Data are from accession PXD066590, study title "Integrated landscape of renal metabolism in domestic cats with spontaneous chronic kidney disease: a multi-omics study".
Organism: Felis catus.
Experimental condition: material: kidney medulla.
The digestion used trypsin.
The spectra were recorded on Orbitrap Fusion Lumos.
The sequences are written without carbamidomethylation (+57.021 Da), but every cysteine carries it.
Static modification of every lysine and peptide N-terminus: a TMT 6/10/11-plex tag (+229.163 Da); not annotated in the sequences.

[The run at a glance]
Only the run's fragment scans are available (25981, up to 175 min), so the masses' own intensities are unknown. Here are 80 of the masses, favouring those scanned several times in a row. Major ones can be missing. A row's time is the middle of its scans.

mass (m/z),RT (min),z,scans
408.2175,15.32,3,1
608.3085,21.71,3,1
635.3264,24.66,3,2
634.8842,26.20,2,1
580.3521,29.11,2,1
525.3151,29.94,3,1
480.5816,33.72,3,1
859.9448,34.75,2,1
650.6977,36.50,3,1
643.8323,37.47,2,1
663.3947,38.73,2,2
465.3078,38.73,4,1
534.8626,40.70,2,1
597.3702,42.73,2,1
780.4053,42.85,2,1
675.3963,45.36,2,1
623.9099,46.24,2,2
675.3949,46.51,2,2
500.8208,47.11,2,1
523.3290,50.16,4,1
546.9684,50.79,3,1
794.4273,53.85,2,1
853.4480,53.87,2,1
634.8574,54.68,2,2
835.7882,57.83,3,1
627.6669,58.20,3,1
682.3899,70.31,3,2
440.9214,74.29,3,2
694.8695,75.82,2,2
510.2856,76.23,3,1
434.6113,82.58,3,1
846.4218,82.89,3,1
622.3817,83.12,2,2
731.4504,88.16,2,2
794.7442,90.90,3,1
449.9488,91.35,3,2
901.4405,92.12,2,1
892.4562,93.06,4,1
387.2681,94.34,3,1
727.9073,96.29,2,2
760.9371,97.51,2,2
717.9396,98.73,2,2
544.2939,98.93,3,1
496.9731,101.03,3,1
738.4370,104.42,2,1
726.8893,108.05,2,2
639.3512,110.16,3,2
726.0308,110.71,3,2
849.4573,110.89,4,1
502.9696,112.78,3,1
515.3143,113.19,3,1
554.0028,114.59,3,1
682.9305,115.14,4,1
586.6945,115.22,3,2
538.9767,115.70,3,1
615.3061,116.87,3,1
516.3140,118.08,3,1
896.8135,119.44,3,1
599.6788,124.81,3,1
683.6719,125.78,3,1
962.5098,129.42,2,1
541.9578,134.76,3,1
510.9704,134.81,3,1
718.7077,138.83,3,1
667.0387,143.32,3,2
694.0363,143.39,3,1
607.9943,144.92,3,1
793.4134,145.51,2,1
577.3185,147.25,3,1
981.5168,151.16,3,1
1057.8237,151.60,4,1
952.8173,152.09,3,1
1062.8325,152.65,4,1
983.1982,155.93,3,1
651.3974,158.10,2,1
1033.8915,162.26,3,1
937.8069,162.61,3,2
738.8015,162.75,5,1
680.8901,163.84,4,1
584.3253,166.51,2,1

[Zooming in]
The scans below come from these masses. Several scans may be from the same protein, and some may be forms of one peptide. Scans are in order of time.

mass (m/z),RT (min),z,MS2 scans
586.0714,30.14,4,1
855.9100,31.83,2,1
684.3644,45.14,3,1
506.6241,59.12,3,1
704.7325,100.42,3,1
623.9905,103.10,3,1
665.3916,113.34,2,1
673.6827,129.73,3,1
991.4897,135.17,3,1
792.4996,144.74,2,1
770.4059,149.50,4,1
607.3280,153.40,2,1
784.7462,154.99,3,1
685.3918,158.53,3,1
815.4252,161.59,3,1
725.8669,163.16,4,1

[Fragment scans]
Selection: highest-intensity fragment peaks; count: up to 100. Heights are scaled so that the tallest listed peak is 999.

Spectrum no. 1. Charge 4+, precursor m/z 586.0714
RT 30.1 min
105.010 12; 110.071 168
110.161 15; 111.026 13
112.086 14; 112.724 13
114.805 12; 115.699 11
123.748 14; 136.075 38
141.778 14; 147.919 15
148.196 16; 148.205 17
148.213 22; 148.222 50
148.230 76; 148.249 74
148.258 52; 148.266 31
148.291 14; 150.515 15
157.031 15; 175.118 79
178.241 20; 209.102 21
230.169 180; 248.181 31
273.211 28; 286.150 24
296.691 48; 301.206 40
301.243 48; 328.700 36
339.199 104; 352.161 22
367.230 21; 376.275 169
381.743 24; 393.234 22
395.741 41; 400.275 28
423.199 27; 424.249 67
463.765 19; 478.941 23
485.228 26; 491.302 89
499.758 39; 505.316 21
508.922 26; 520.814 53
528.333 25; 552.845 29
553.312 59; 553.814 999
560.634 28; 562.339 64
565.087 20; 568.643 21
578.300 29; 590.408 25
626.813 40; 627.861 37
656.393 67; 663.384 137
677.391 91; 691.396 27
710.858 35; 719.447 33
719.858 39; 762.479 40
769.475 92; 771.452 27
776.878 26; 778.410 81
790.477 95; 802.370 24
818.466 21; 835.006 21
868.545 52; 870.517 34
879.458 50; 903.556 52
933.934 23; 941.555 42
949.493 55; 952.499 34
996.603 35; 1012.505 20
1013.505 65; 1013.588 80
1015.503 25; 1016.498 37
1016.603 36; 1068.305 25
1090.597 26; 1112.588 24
Fragment matches: 376.275: y1; 491.302: y2; 562.339: y3; 663.384: y4; 778.410: y5; 879.458: y6; 719.858: y11^2; 367.230: b1; 424.249: b2; 677.391: b5; 339.199: b5^2; 790.477: b6; 395.741: b6^2; 903.556: b7; 520.814: b8^2; 627.861: b10^2; 499.758: y7-H2O^2; 710.858: y11-H2O^2; 762.479: a6; 352.161: int HVD; 423.199: int HVDA; 110.071: imm(H); 230.169: whole tag
Candidates, best first:
- HGPVGLLHVDAHTDTADK, 99%
Source protein: Agmatinase (AGMAT, A0ABI7ZF12)

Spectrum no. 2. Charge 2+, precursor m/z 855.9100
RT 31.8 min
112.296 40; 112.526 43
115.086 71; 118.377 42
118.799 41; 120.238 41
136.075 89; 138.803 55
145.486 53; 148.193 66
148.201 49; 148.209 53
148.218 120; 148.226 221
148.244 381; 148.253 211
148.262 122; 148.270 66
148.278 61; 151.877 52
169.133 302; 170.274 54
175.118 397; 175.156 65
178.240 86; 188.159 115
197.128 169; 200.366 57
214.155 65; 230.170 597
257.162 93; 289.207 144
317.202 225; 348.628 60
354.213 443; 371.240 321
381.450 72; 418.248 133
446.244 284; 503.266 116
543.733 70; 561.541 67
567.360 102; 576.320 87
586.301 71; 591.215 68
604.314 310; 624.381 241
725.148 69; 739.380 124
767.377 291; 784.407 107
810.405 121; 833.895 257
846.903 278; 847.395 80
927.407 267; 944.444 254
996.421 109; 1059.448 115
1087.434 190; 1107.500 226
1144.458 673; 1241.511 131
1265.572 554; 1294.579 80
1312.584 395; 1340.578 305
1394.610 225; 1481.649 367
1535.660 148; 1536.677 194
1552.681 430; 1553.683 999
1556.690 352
Fragment matches: 175.118: y1; 371.240: y3; 567.360: y5; 624.381: y6; 784.407: y7; 944.444: y8; 1107.500: y9; 1265.572: y11; 1394.610: y12; 317.202: b1; 446.244: b2; 503.266: b3; 604.314: b4; 767.377: b5; 927.407: b6; 1087.434: b7; 1144.458: b8; 1241.511: b9; 1340.578: b10; 257.162: y2-NH3; 354.213: y3-NH3; 586.301: b4-H2O; 289.207: a1; 418.248: a2; 576.320: a4; 739.380: a5; 1059.448: a7; 1312.584: a10; 846.903: precursor-H2O^2; 847.395: precursor-NH3^2; 169.133: int PV-CO; 197.128: int PV; 136.075: imm(Y); 230.170: whole tag
Candidates, best first:
- SEGTYCCGPVPVR, 99%
Source protein: Protein-glutamine gamma-glutamyltransferase 2 (TGM2, A0ABI7XZM1)

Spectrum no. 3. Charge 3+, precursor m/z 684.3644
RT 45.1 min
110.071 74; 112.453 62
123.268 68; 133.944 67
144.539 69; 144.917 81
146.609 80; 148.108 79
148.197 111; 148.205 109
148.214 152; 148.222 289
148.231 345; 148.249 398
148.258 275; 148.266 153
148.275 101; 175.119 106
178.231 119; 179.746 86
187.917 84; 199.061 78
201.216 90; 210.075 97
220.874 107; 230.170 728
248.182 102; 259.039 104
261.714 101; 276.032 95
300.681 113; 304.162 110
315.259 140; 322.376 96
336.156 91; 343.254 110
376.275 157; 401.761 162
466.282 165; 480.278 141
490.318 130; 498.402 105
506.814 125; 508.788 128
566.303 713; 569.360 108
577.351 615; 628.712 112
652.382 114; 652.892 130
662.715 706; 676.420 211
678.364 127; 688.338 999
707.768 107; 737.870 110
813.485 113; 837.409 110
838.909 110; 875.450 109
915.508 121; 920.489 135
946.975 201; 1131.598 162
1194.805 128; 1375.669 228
Fragment matches: 376.275: y1; 490.318: y2; 577.351: y3; 676.420: y4; 920.489: y6; 480.278: b6^2; 508.788: b7^2; 1131.598: b8; 566.303: b8^2; 1375.669: b10; 688.338: b10^2; 737.870: b11^2; 569.360: b3-NH3; 813.485: b5-NH3; 678.364: precursor-H2O^3; 230.170: whole tag
Candidates, best first:
- RISPFEGDEDVSNK, 99%
Source protein: Syndecan/Neurexin domain-containing protein (SDC4, A0ABI8A6R7)

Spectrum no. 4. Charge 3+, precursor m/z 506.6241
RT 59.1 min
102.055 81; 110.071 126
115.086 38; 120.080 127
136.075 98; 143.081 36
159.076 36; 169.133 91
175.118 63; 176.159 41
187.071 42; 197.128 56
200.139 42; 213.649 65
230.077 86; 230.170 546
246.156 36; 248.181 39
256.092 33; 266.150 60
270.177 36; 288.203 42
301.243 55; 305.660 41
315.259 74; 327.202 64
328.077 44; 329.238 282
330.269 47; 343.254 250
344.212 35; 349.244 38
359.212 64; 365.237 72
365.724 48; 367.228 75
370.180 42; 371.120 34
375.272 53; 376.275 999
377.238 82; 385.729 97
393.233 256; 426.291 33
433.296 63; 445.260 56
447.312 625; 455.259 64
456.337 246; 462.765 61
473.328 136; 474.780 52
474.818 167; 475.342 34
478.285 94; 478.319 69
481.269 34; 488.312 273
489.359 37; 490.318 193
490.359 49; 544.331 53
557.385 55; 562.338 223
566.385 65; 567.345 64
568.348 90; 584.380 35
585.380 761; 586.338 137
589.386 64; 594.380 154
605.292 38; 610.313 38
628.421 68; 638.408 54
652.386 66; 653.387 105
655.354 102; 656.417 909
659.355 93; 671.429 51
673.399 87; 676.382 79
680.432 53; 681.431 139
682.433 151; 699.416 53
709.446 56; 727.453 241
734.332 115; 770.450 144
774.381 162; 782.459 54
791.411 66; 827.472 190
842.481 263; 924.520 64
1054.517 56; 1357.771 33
Fragment matches: 376.275: y1; 447.312: y2; 562.338: y3; 676.382: y4; 791.411: y5; 343.254: b1; 456.337: b2; 585.380: b3; 656.417: b4; 727.453: b5; 842.481: b6; 544.331: y3-H2O; 659.355: y4-NH3; 774.381: y5-NH3; 638.408: b4-H2O; 709.446: b5-H2O; 1054.517: b8-NH3; 315.259: a1; 557.385: a3; 628.421: a4; 115.086: int AA-CO; 143.081: int AA; 159.076: int AD-CO; 187.071: int AD; 230.077: int DN; 102.055: imm(E); 230.170: whole tag
Candidates, best first:
- LLEAADNDAK, 99%
Source protein: Tetraspanin (TSPAN8, A0ABI7WRJ1)

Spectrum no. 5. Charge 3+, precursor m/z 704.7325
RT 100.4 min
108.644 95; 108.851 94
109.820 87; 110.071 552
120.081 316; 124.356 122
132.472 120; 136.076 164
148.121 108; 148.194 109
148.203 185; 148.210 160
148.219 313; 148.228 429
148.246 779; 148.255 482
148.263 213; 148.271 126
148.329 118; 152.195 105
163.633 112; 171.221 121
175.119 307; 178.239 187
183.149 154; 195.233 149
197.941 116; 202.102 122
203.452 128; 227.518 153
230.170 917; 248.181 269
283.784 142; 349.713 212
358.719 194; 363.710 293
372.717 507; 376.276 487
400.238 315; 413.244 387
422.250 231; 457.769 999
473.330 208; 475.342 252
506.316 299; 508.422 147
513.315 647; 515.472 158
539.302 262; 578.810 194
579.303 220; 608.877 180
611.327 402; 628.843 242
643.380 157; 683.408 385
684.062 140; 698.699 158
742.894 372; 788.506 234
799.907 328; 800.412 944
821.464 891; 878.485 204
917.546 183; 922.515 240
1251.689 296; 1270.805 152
Fragment matches: 175.119: y1; 611.327: y5; 821.464: y7; 922.515: y8; 506.316: b2; 643.380: b3; 372.717: b4^2; 422.250: b5^2; 457.769: b6^2; 539.302: b7^2; 1251.689: y11-H2O; 363.710: b4-H2O^2; 413.244: b5-H2O^2; 110.071: imm(H); 136.076: imm(Y); 230.170: whole tag
Candidates, best first:
- IYHTVAYLTPLPQPNR, 99%
Source protein: Microsomal glutathione S-transferase 1 (CIB2, A0ABI7Z3I2)

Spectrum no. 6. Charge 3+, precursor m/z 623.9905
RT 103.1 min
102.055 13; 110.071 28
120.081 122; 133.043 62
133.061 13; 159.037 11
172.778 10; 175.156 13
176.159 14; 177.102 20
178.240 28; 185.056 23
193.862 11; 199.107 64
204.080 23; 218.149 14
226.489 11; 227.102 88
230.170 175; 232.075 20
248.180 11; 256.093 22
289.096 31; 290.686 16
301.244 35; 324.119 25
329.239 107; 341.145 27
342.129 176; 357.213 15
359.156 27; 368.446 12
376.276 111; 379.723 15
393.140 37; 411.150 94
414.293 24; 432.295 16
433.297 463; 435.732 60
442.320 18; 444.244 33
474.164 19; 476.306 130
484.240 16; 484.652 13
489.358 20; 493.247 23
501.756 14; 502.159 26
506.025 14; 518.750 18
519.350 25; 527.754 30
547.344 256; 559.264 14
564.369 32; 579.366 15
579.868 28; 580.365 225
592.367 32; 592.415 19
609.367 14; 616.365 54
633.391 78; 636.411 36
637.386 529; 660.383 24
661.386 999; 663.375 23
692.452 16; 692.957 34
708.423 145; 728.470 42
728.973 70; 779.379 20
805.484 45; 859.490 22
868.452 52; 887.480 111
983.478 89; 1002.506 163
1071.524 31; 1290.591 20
Fragment matches: 376.276: y1; 433.297: y2; 580.365: y3; 290.686: y3^2; 637.386: y4; 708.423: y5; 868.452: y6; 983.478: y7; 329.239: b1; 476.306: b2; 547.344: b3; 661.386: b4; 887.480: b6; 1002.506: b7; 1290.591: b10; 301.244: a1; 519.350: a3; 633.391: a4; 859.490: a6; 199.107: int PE-CO; 204.080: int CA-CO; 227.102: int PE; 232.075: int CA; 289.096: int CAG; 324.119: int PED-H2O; 341.145: int NPE; 342.129: int PED; 502.159: int PEDC; 102.055: imm(E); 120.081: imm(F); 133.043: imm(C(cam)); 230.170: whole tag
Candidates, best first:
- VFANPEDCAGFGK, 99%
Source protein: Microsomal glutathione S-transferase 1 (CIB2, A0ABI7Z3I2)

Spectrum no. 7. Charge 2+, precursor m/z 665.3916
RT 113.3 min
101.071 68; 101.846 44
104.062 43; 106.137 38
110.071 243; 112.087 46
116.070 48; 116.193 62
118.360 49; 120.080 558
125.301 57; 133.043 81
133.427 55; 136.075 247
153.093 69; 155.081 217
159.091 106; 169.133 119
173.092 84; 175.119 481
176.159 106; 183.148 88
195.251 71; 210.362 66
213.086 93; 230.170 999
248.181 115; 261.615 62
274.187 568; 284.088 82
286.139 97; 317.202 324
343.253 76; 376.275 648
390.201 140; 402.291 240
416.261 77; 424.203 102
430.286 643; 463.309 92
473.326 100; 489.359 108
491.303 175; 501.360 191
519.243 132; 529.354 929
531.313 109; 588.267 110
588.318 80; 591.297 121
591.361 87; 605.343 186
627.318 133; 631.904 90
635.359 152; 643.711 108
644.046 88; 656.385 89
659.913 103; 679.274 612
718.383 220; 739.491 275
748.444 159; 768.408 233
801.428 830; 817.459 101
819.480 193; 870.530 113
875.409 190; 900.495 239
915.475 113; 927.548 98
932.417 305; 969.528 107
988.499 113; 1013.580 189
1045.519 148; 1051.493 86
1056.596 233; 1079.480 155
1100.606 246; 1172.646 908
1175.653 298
Fragment matches: 175.119: y1; 274.187: y2; 591.297: y5; 801.428: y7; 900.495: y8; 1013.580: y9; 317.202: b1; 430.286: b2; 529.354: b3; 739.491: b5; 870.530: b6; 927.548: b7; 1056.596: b8; 402.291: a2; 501.360: a3; 656.385: precursor-H2O^2; 286.139: int GEV; 627.318: int PLMGEV; 112.087: imm(R-NH3); 230.170: whole tag
Candidates, best first:
- SLVPLMGEVR, 99%
Source protein: Agmatinase (AGMAT, A0ABI7ZF12)
Probably mixed in: IYELAAGGTAVGTGLNTR/3 at m/z 665.04, with 635.359: b3; 718.383: y7; 748.444: b4; 819.480: b5

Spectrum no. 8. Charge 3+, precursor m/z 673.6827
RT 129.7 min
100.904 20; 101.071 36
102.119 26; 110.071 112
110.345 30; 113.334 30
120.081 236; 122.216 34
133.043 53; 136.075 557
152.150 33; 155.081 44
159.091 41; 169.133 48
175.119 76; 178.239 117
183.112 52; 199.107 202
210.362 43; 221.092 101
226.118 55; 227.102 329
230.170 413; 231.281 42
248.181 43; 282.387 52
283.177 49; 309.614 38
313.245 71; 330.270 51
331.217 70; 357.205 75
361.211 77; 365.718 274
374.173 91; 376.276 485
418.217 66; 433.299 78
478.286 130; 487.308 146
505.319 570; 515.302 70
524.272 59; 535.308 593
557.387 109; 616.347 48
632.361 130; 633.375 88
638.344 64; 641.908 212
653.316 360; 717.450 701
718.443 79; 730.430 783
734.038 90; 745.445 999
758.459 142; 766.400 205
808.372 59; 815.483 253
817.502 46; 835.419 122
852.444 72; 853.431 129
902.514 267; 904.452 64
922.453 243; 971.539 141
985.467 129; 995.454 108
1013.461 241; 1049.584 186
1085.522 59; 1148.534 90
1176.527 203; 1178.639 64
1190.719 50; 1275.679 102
Fragment matches: 376.276: y1; 505.319: y2; 633.375: y3; 730.430: y4; 365.718: y4^2; 361.211: b1; 524.272: b2; 653.316: b3; 766.400: b4; 853.431: b5; 1013.461: b6; 1176.527: b7; 487.308: y2-H2O; 616.347: y3-NH3; 357.205: y4-NH3^2; 835.419: b5-H2O; 995.454: b6-H2O; 985.467: a6; 1148.534: a7; 101.071: imm(Q); 133.043: imm(C(cam)); 136.075: imm(Y); 230.170: whole tag
Candidates, best first:
- MYELSCYLPQEK, 99%
Source protein: C2 domain-containing protein (MYOF, A0ABI7XJ63)

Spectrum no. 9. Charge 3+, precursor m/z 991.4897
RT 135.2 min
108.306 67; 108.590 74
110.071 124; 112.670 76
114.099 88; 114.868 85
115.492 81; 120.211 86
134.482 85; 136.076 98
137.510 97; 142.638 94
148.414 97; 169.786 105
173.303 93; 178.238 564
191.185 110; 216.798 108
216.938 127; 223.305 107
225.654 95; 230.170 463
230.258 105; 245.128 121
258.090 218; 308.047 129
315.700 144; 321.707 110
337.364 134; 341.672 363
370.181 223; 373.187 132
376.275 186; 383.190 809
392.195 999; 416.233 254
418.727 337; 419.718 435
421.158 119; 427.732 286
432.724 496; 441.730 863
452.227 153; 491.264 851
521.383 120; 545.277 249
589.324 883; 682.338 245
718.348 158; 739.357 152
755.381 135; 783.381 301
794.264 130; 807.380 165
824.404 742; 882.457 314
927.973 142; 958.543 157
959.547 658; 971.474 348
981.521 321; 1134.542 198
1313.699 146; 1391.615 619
Fragment matches: 452.227: y3; 824.404: y6; 971.474: y7; 1134.542: y8; 1391.615: y10; 416.233: b2; 545.277: b3; 682.338: b4; 341.672: b4^2; 783.381: b5; 392.195: b5^2; 882.457: b6; 441.730: b6^2; 981.521: b7; 491.264: b7^2; 807.380: y6-NH3; 383.190: b5-H2O^2; 432.724: b6-H2O^2; 589.324: b9-H2O^2; 245.128: int FP; 258.090: int PC; 373.187: int PFQ; 110.071: imm(H); 136.076: imm(Y); 230.170: whole tag
Candidates, best first:
- ADEHTVVLTVTGEPCYFPFQYNR, 99%
Source protein: Coagulation factor XII (F12, A0ABI7YBM7)

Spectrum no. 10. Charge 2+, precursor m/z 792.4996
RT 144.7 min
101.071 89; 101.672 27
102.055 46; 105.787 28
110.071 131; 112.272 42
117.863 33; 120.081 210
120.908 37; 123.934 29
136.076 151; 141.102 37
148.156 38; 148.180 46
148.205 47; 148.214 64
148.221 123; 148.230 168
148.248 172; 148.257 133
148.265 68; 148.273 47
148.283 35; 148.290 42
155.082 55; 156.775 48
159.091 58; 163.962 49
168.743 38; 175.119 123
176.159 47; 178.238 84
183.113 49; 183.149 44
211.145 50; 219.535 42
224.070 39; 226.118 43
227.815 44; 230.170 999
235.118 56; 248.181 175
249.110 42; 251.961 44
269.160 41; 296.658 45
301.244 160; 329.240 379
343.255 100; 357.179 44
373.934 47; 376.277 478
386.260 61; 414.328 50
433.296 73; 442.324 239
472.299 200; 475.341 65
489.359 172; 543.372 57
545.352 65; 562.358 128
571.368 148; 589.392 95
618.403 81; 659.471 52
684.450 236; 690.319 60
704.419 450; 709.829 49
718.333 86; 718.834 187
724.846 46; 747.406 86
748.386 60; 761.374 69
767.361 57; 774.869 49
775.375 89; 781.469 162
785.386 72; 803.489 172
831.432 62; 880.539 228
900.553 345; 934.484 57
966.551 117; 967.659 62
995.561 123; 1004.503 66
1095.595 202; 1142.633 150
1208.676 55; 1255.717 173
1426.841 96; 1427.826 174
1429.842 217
Fragment matches: 376.277: y1; 562.358: y2; 900.553: y5; 343.255: b1; 472.299: b2; 571.368: b3; 684.450: b4; 543.372: a3; 101.071: imm(Q); 102.055: imm(E); 159.091: imm(W); 230.170: whole tag
Candidates, best first:
- LEVIPQIWK, 99%
Source protein: Small ribosomal subunit protein mS39 (PTCD3, A0ABI7VZY3)

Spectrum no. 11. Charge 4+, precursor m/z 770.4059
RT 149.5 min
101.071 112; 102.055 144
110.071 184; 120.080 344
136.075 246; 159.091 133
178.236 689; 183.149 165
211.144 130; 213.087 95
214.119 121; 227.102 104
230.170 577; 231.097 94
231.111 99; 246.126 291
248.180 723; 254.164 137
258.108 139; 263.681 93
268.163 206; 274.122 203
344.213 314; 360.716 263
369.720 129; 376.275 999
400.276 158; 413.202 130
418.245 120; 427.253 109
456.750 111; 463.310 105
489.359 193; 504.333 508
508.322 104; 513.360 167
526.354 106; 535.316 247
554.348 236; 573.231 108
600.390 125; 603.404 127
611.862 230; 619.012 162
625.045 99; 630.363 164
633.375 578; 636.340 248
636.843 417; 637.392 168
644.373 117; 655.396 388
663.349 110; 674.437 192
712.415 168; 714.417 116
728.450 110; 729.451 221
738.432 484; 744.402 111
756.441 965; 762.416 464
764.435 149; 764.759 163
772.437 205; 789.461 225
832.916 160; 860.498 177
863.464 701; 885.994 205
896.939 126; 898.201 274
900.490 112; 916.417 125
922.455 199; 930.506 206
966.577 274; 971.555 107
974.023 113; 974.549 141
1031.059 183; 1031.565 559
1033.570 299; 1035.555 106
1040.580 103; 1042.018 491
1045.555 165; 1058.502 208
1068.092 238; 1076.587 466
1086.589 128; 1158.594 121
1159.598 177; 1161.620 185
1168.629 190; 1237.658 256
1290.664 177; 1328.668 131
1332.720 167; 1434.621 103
Fragment matches: 376.275: y1; 504.333: y2; 633.375: y3; 762.416: y4; 863.464: y5; 1033.570: y7; 1161.620: y9; 1290.664: y10; 344.213: b1; 554.348: b3; 655.396: b4; 756.441: b5; 966.577: b7; 1168.629: b9; 1328.668: b10; 744.402: y4-H2O; 1086.589: y8-H2O; 637.392: b4-H2O; 738.432: b5-H2O; 526.354: a3; 728.450: a5; 258.108: int EGA; 413.202: int PLSD; 573.231: int PLSDC; 101.071: imm(Q); 102.055: imm(E); 120.080: imm(F); 230.170: whole tag
Candidates, best first:
- NPLTTPLSDCIFTVEGAGLTEEQK, 99%
Source protein: Protein-glutamine gamma-glutamyltransferase 2 (TGM2, A0ABI7XZM1)

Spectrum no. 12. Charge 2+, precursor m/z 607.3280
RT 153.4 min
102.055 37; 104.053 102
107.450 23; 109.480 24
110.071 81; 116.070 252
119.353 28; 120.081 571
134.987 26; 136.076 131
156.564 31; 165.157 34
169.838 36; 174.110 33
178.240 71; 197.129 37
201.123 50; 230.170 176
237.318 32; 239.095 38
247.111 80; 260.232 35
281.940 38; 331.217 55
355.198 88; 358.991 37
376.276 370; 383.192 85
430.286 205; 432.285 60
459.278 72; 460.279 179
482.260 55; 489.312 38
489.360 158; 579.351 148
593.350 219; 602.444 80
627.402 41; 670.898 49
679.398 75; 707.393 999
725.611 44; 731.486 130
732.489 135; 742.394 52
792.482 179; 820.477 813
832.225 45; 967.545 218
Fragment matches: 116.070: y1; 247.111: y2; 331.217: b1; 430.286: b2; 593.350: b3; 707.393: b4; 820.477: b5; 967.545: b6; 679.398: a4; 792.482: a5; 104.053: imm(M); 120.081: imm(F); 136.076: imm(Y); 230.170: whole tag
Candidates, best first:
- TVYNIFMP, 99%
Source protein: glutathione transferase (GSTA4, A0ABI7YEF1)

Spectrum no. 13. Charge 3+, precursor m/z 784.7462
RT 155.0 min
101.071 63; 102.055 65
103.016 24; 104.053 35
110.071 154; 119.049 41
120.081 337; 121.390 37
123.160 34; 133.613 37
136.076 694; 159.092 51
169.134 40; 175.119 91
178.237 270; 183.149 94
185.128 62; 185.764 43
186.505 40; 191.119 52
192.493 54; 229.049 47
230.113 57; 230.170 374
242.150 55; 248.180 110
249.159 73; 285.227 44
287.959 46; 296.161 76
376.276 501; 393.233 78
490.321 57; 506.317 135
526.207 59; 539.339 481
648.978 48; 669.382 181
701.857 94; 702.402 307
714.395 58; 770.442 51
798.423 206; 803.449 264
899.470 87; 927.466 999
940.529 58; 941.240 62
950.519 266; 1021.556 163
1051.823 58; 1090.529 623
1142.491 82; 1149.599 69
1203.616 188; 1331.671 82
Fragment matches: 376.276: y1; 539.339: y2; 702.402: y3; 803.449: y4; 950.519: y5; 1021.556: y6; 393.233: b1; 506.317: b2; 669.382: b3; 798.423: b4; 927.466: b5; 1090.529: b6; 1203.616: b7; 1331.671: b8; 899.470: a5; 242.150: int LQ; 101.071: imm(Q); 102.055: imm(E); 120.081: imm(F); 136.076: imm(Y); 230.170: whole tag
Candidates, best first:
- YLYEEYLQAFTYYK, 99%
Source protein: ATP binding cassette subfamily D member 3 (ABCD3, A0ABI7Y363)

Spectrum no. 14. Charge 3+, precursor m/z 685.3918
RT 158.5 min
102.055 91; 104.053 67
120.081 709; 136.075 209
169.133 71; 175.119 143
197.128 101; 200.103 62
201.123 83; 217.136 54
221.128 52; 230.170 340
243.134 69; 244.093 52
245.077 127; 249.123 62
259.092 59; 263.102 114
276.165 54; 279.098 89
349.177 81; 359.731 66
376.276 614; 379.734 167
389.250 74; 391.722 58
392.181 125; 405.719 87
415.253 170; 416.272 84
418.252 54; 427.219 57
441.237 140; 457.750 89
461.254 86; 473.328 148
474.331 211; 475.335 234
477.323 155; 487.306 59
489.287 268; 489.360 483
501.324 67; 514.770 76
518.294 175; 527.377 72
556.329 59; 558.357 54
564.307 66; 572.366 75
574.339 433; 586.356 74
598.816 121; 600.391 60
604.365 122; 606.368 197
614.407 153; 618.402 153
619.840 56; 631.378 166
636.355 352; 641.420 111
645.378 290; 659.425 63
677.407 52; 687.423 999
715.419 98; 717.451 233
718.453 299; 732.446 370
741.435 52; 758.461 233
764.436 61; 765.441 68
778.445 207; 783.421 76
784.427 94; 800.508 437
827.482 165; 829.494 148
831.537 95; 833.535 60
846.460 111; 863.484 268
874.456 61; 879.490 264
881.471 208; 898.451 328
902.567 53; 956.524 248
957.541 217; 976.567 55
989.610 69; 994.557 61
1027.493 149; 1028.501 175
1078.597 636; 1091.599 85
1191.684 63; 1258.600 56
Fragment matches: 376.276: y1; 489.360: y2; 618.402: y3; 732.446: y4; 863.484: y5; 976.567: y6; 1091.599: y7; 461.254: b3; 574.339: b4; 687.423: b5; 800.508: b6; 1078.597: b8; 1191.684: b9; 600.391: y3-H2O; 715.419: y4-NH3; 846.460: y5-NH3; 556.329: b4-H2O; 659.425: a5; 392.181: int IYD; 102.055: imm(E); 104.053: imm(M); 136.075: imm(Y); 230.170: whole tag
Candidates, best first:
- GSSLIIYDIMNELK, 99%
Source protein: Small ribosomal subunit protein mS39 (PTCD3, A0ABI7VZY3)
Probably mixed in: FINLLASALDSAETK/3 at m/z 684.40, with 477.323: y2; 604.365: b3; 606.368: y3; 677.407: y4; 717.451: b4; 764.436: y5

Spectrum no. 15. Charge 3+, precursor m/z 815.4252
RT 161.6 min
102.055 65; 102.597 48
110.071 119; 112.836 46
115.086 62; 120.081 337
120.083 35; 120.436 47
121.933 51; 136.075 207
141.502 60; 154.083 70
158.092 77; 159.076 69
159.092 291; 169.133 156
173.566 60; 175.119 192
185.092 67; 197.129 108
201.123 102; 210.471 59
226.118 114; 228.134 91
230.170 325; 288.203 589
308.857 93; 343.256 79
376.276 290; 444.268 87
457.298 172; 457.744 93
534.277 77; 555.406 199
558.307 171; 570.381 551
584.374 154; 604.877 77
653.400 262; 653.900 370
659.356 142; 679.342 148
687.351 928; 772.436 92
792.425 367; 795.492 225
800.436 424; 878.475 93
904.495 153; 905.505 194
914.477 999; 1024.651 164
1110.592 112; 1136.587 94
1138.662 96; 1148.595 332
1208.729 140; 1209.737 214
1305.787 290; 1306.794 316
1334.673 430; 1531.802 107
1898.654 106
Fragment matches: 175.119: y1; 288.203: y2; 679.342: y5; 792.425: y6; 905.505: y7; 1148.595: y9; 1334.673: y10; 444.268: b2; 558.307: b3; 687.351: b4; 800.436: b5; 914.477: b6; 1110.592: b8; 158.092: y1-NH3; 659.356: a4; 772.436: a5; 169.133: int PV-CO; 197.129: int PV; 228.134: int LN; 102.055: imm(E); 120.081: imm(F); 159.092: imm(W); 230.170: whole tag
Candidates, best first:
- VDNELNPVWNEILEFDLR, 99%
Source protein: C2 domain-containing protein (MYOF, A0ABI7XJ63)

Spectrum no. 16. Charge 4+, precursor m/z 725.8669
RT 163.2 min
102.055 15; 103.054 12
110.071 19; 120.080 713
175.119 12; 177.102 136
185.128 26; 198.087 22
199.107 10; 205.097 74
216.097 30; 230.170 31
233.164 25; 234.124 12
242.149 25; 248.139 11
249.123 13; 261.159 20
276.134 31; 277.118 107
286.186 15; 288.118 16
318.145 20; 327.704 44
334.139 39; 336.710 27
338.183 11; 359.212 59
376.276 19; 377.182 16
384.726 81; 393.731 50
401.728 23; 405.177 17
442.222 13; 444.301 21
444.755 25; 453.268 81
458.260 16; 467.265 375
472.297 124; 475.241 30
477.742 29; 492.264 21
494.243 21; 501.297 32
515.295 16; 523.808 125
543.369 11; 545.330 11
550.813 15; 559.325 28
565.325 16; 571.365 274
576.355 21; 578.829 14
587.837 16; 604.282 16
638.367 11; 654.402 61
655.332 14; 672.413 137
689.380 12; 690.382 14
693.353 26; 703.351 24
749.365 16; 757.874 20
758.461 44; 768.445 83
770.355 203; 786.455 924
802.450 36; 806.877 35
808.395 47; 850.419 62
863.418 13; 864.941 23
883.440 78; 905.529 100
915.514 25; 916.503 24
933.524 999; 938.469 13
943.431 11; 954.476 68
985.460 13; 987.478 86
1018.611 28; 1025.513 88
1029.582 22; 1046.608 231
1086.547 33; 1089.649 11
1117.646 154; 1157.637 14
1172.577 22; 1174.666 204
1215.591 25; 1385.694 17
Fragment matches: 175.119: y1; 338.183: y2; 475.241: y3; 604.282: y4; 703.351: y5; 850.419: y6; 987.478: y7; 494.243: y7^2; 1086.547: y8; 1215.591: y9; 1385.694: y11; 693.353: y11^2; 757.874: y12^2; 808.395: y13^2; 864.941: y14^2; 938.469: y15^2; 492.264: b2; 655.332: b3; 770.355: b4; 883.440: b5; 954.476: b6; 1025.513: b7; 1172.577: b8; 288.118: int TEG; 102.055: imm(E); 110.071: imm(H); 120.080: imm(F); 230.170: whole tag
Candidates, best first:
- DFYDLAAFITEGLEVHFVEHYR, 99%
Source protein: Lon protease homolog, mitochondrial (LONP1, A0ABI7ZML1)

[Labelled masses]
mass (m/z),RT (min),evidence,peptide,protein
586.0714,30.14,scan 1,HGPVGLLHVDAHTDTADK,AGMAT
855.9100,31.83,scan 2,SEGTYCCGPVPVR,TGM2
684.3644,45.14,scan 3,RISPFEGDEDVSNK,SDC4
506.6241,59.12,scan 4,LLEAADNDAK,TSPAN8
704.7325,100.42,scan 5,IYHTVAYLTPLPQPNR,CIB2
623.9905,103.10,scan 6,VFANPEDCAGFGK,CIB2
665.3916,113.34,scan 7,SLVPLMGEVR,AGMAT
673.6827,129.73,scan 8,MYELSCYLPQEK,MYOF
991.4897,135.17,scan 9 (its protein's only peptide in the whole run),ADEHTVVLTVTGEPCYFPFQYNR,F12 (rests on one peptide)
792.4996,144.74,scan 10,LEVIPQIWK,PTCD3
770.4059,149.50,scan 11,NPLTTPLSDCIFTVEGAGLTEEQK,TGM2
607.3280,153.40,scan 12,TVYNIFMP,GSTA4
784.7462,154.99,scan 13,YLYEEYLQAFTYYK,ABCD3
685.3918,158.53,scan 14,GSSLIIYDIMNELK,PTCD3
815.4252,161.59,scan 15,VDNELNPVWNEILEFDLR,MYOF
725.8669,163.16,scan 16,DFYDLAAFITEGLEVHFVEHYR,LONP1

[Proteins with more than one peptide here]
- Scans 1 and 7: 2 peptides of Agmatinase (AGMAT, A0ABI7ZF12). These scans cover residues 176-193 and 254-263 of its 341 residues.
- Scans 2 and 11: 2 peptides of Protein-glutamine gamma-glutamyltransferase 2 (TGM2, A0ABI7XZM1). These scans cover residues 468-480 and 714-737 of its 790 residues.
- Scans 5 and 6: 2 peptides of Microsomal glutathione S-transferase 1 (CIB2, A0ABI7Z3I2). These scans cover residues 125-137 and 197-212 of its 237 residues.
- Scans 8 and 15: 2 peptides of C2 domain-containing protein (MYOF, A0ABI7XJ63). These scans cover residues 38-55 and 1624-1635 of its 2080 residues.
- Scans 10 and 14: 2 peptides of Small ribosomal subunit protein mS39 (PTCD3, A0ABI7VZY3). These scans cover residues 397-410 and 515-523 of its 692 residues.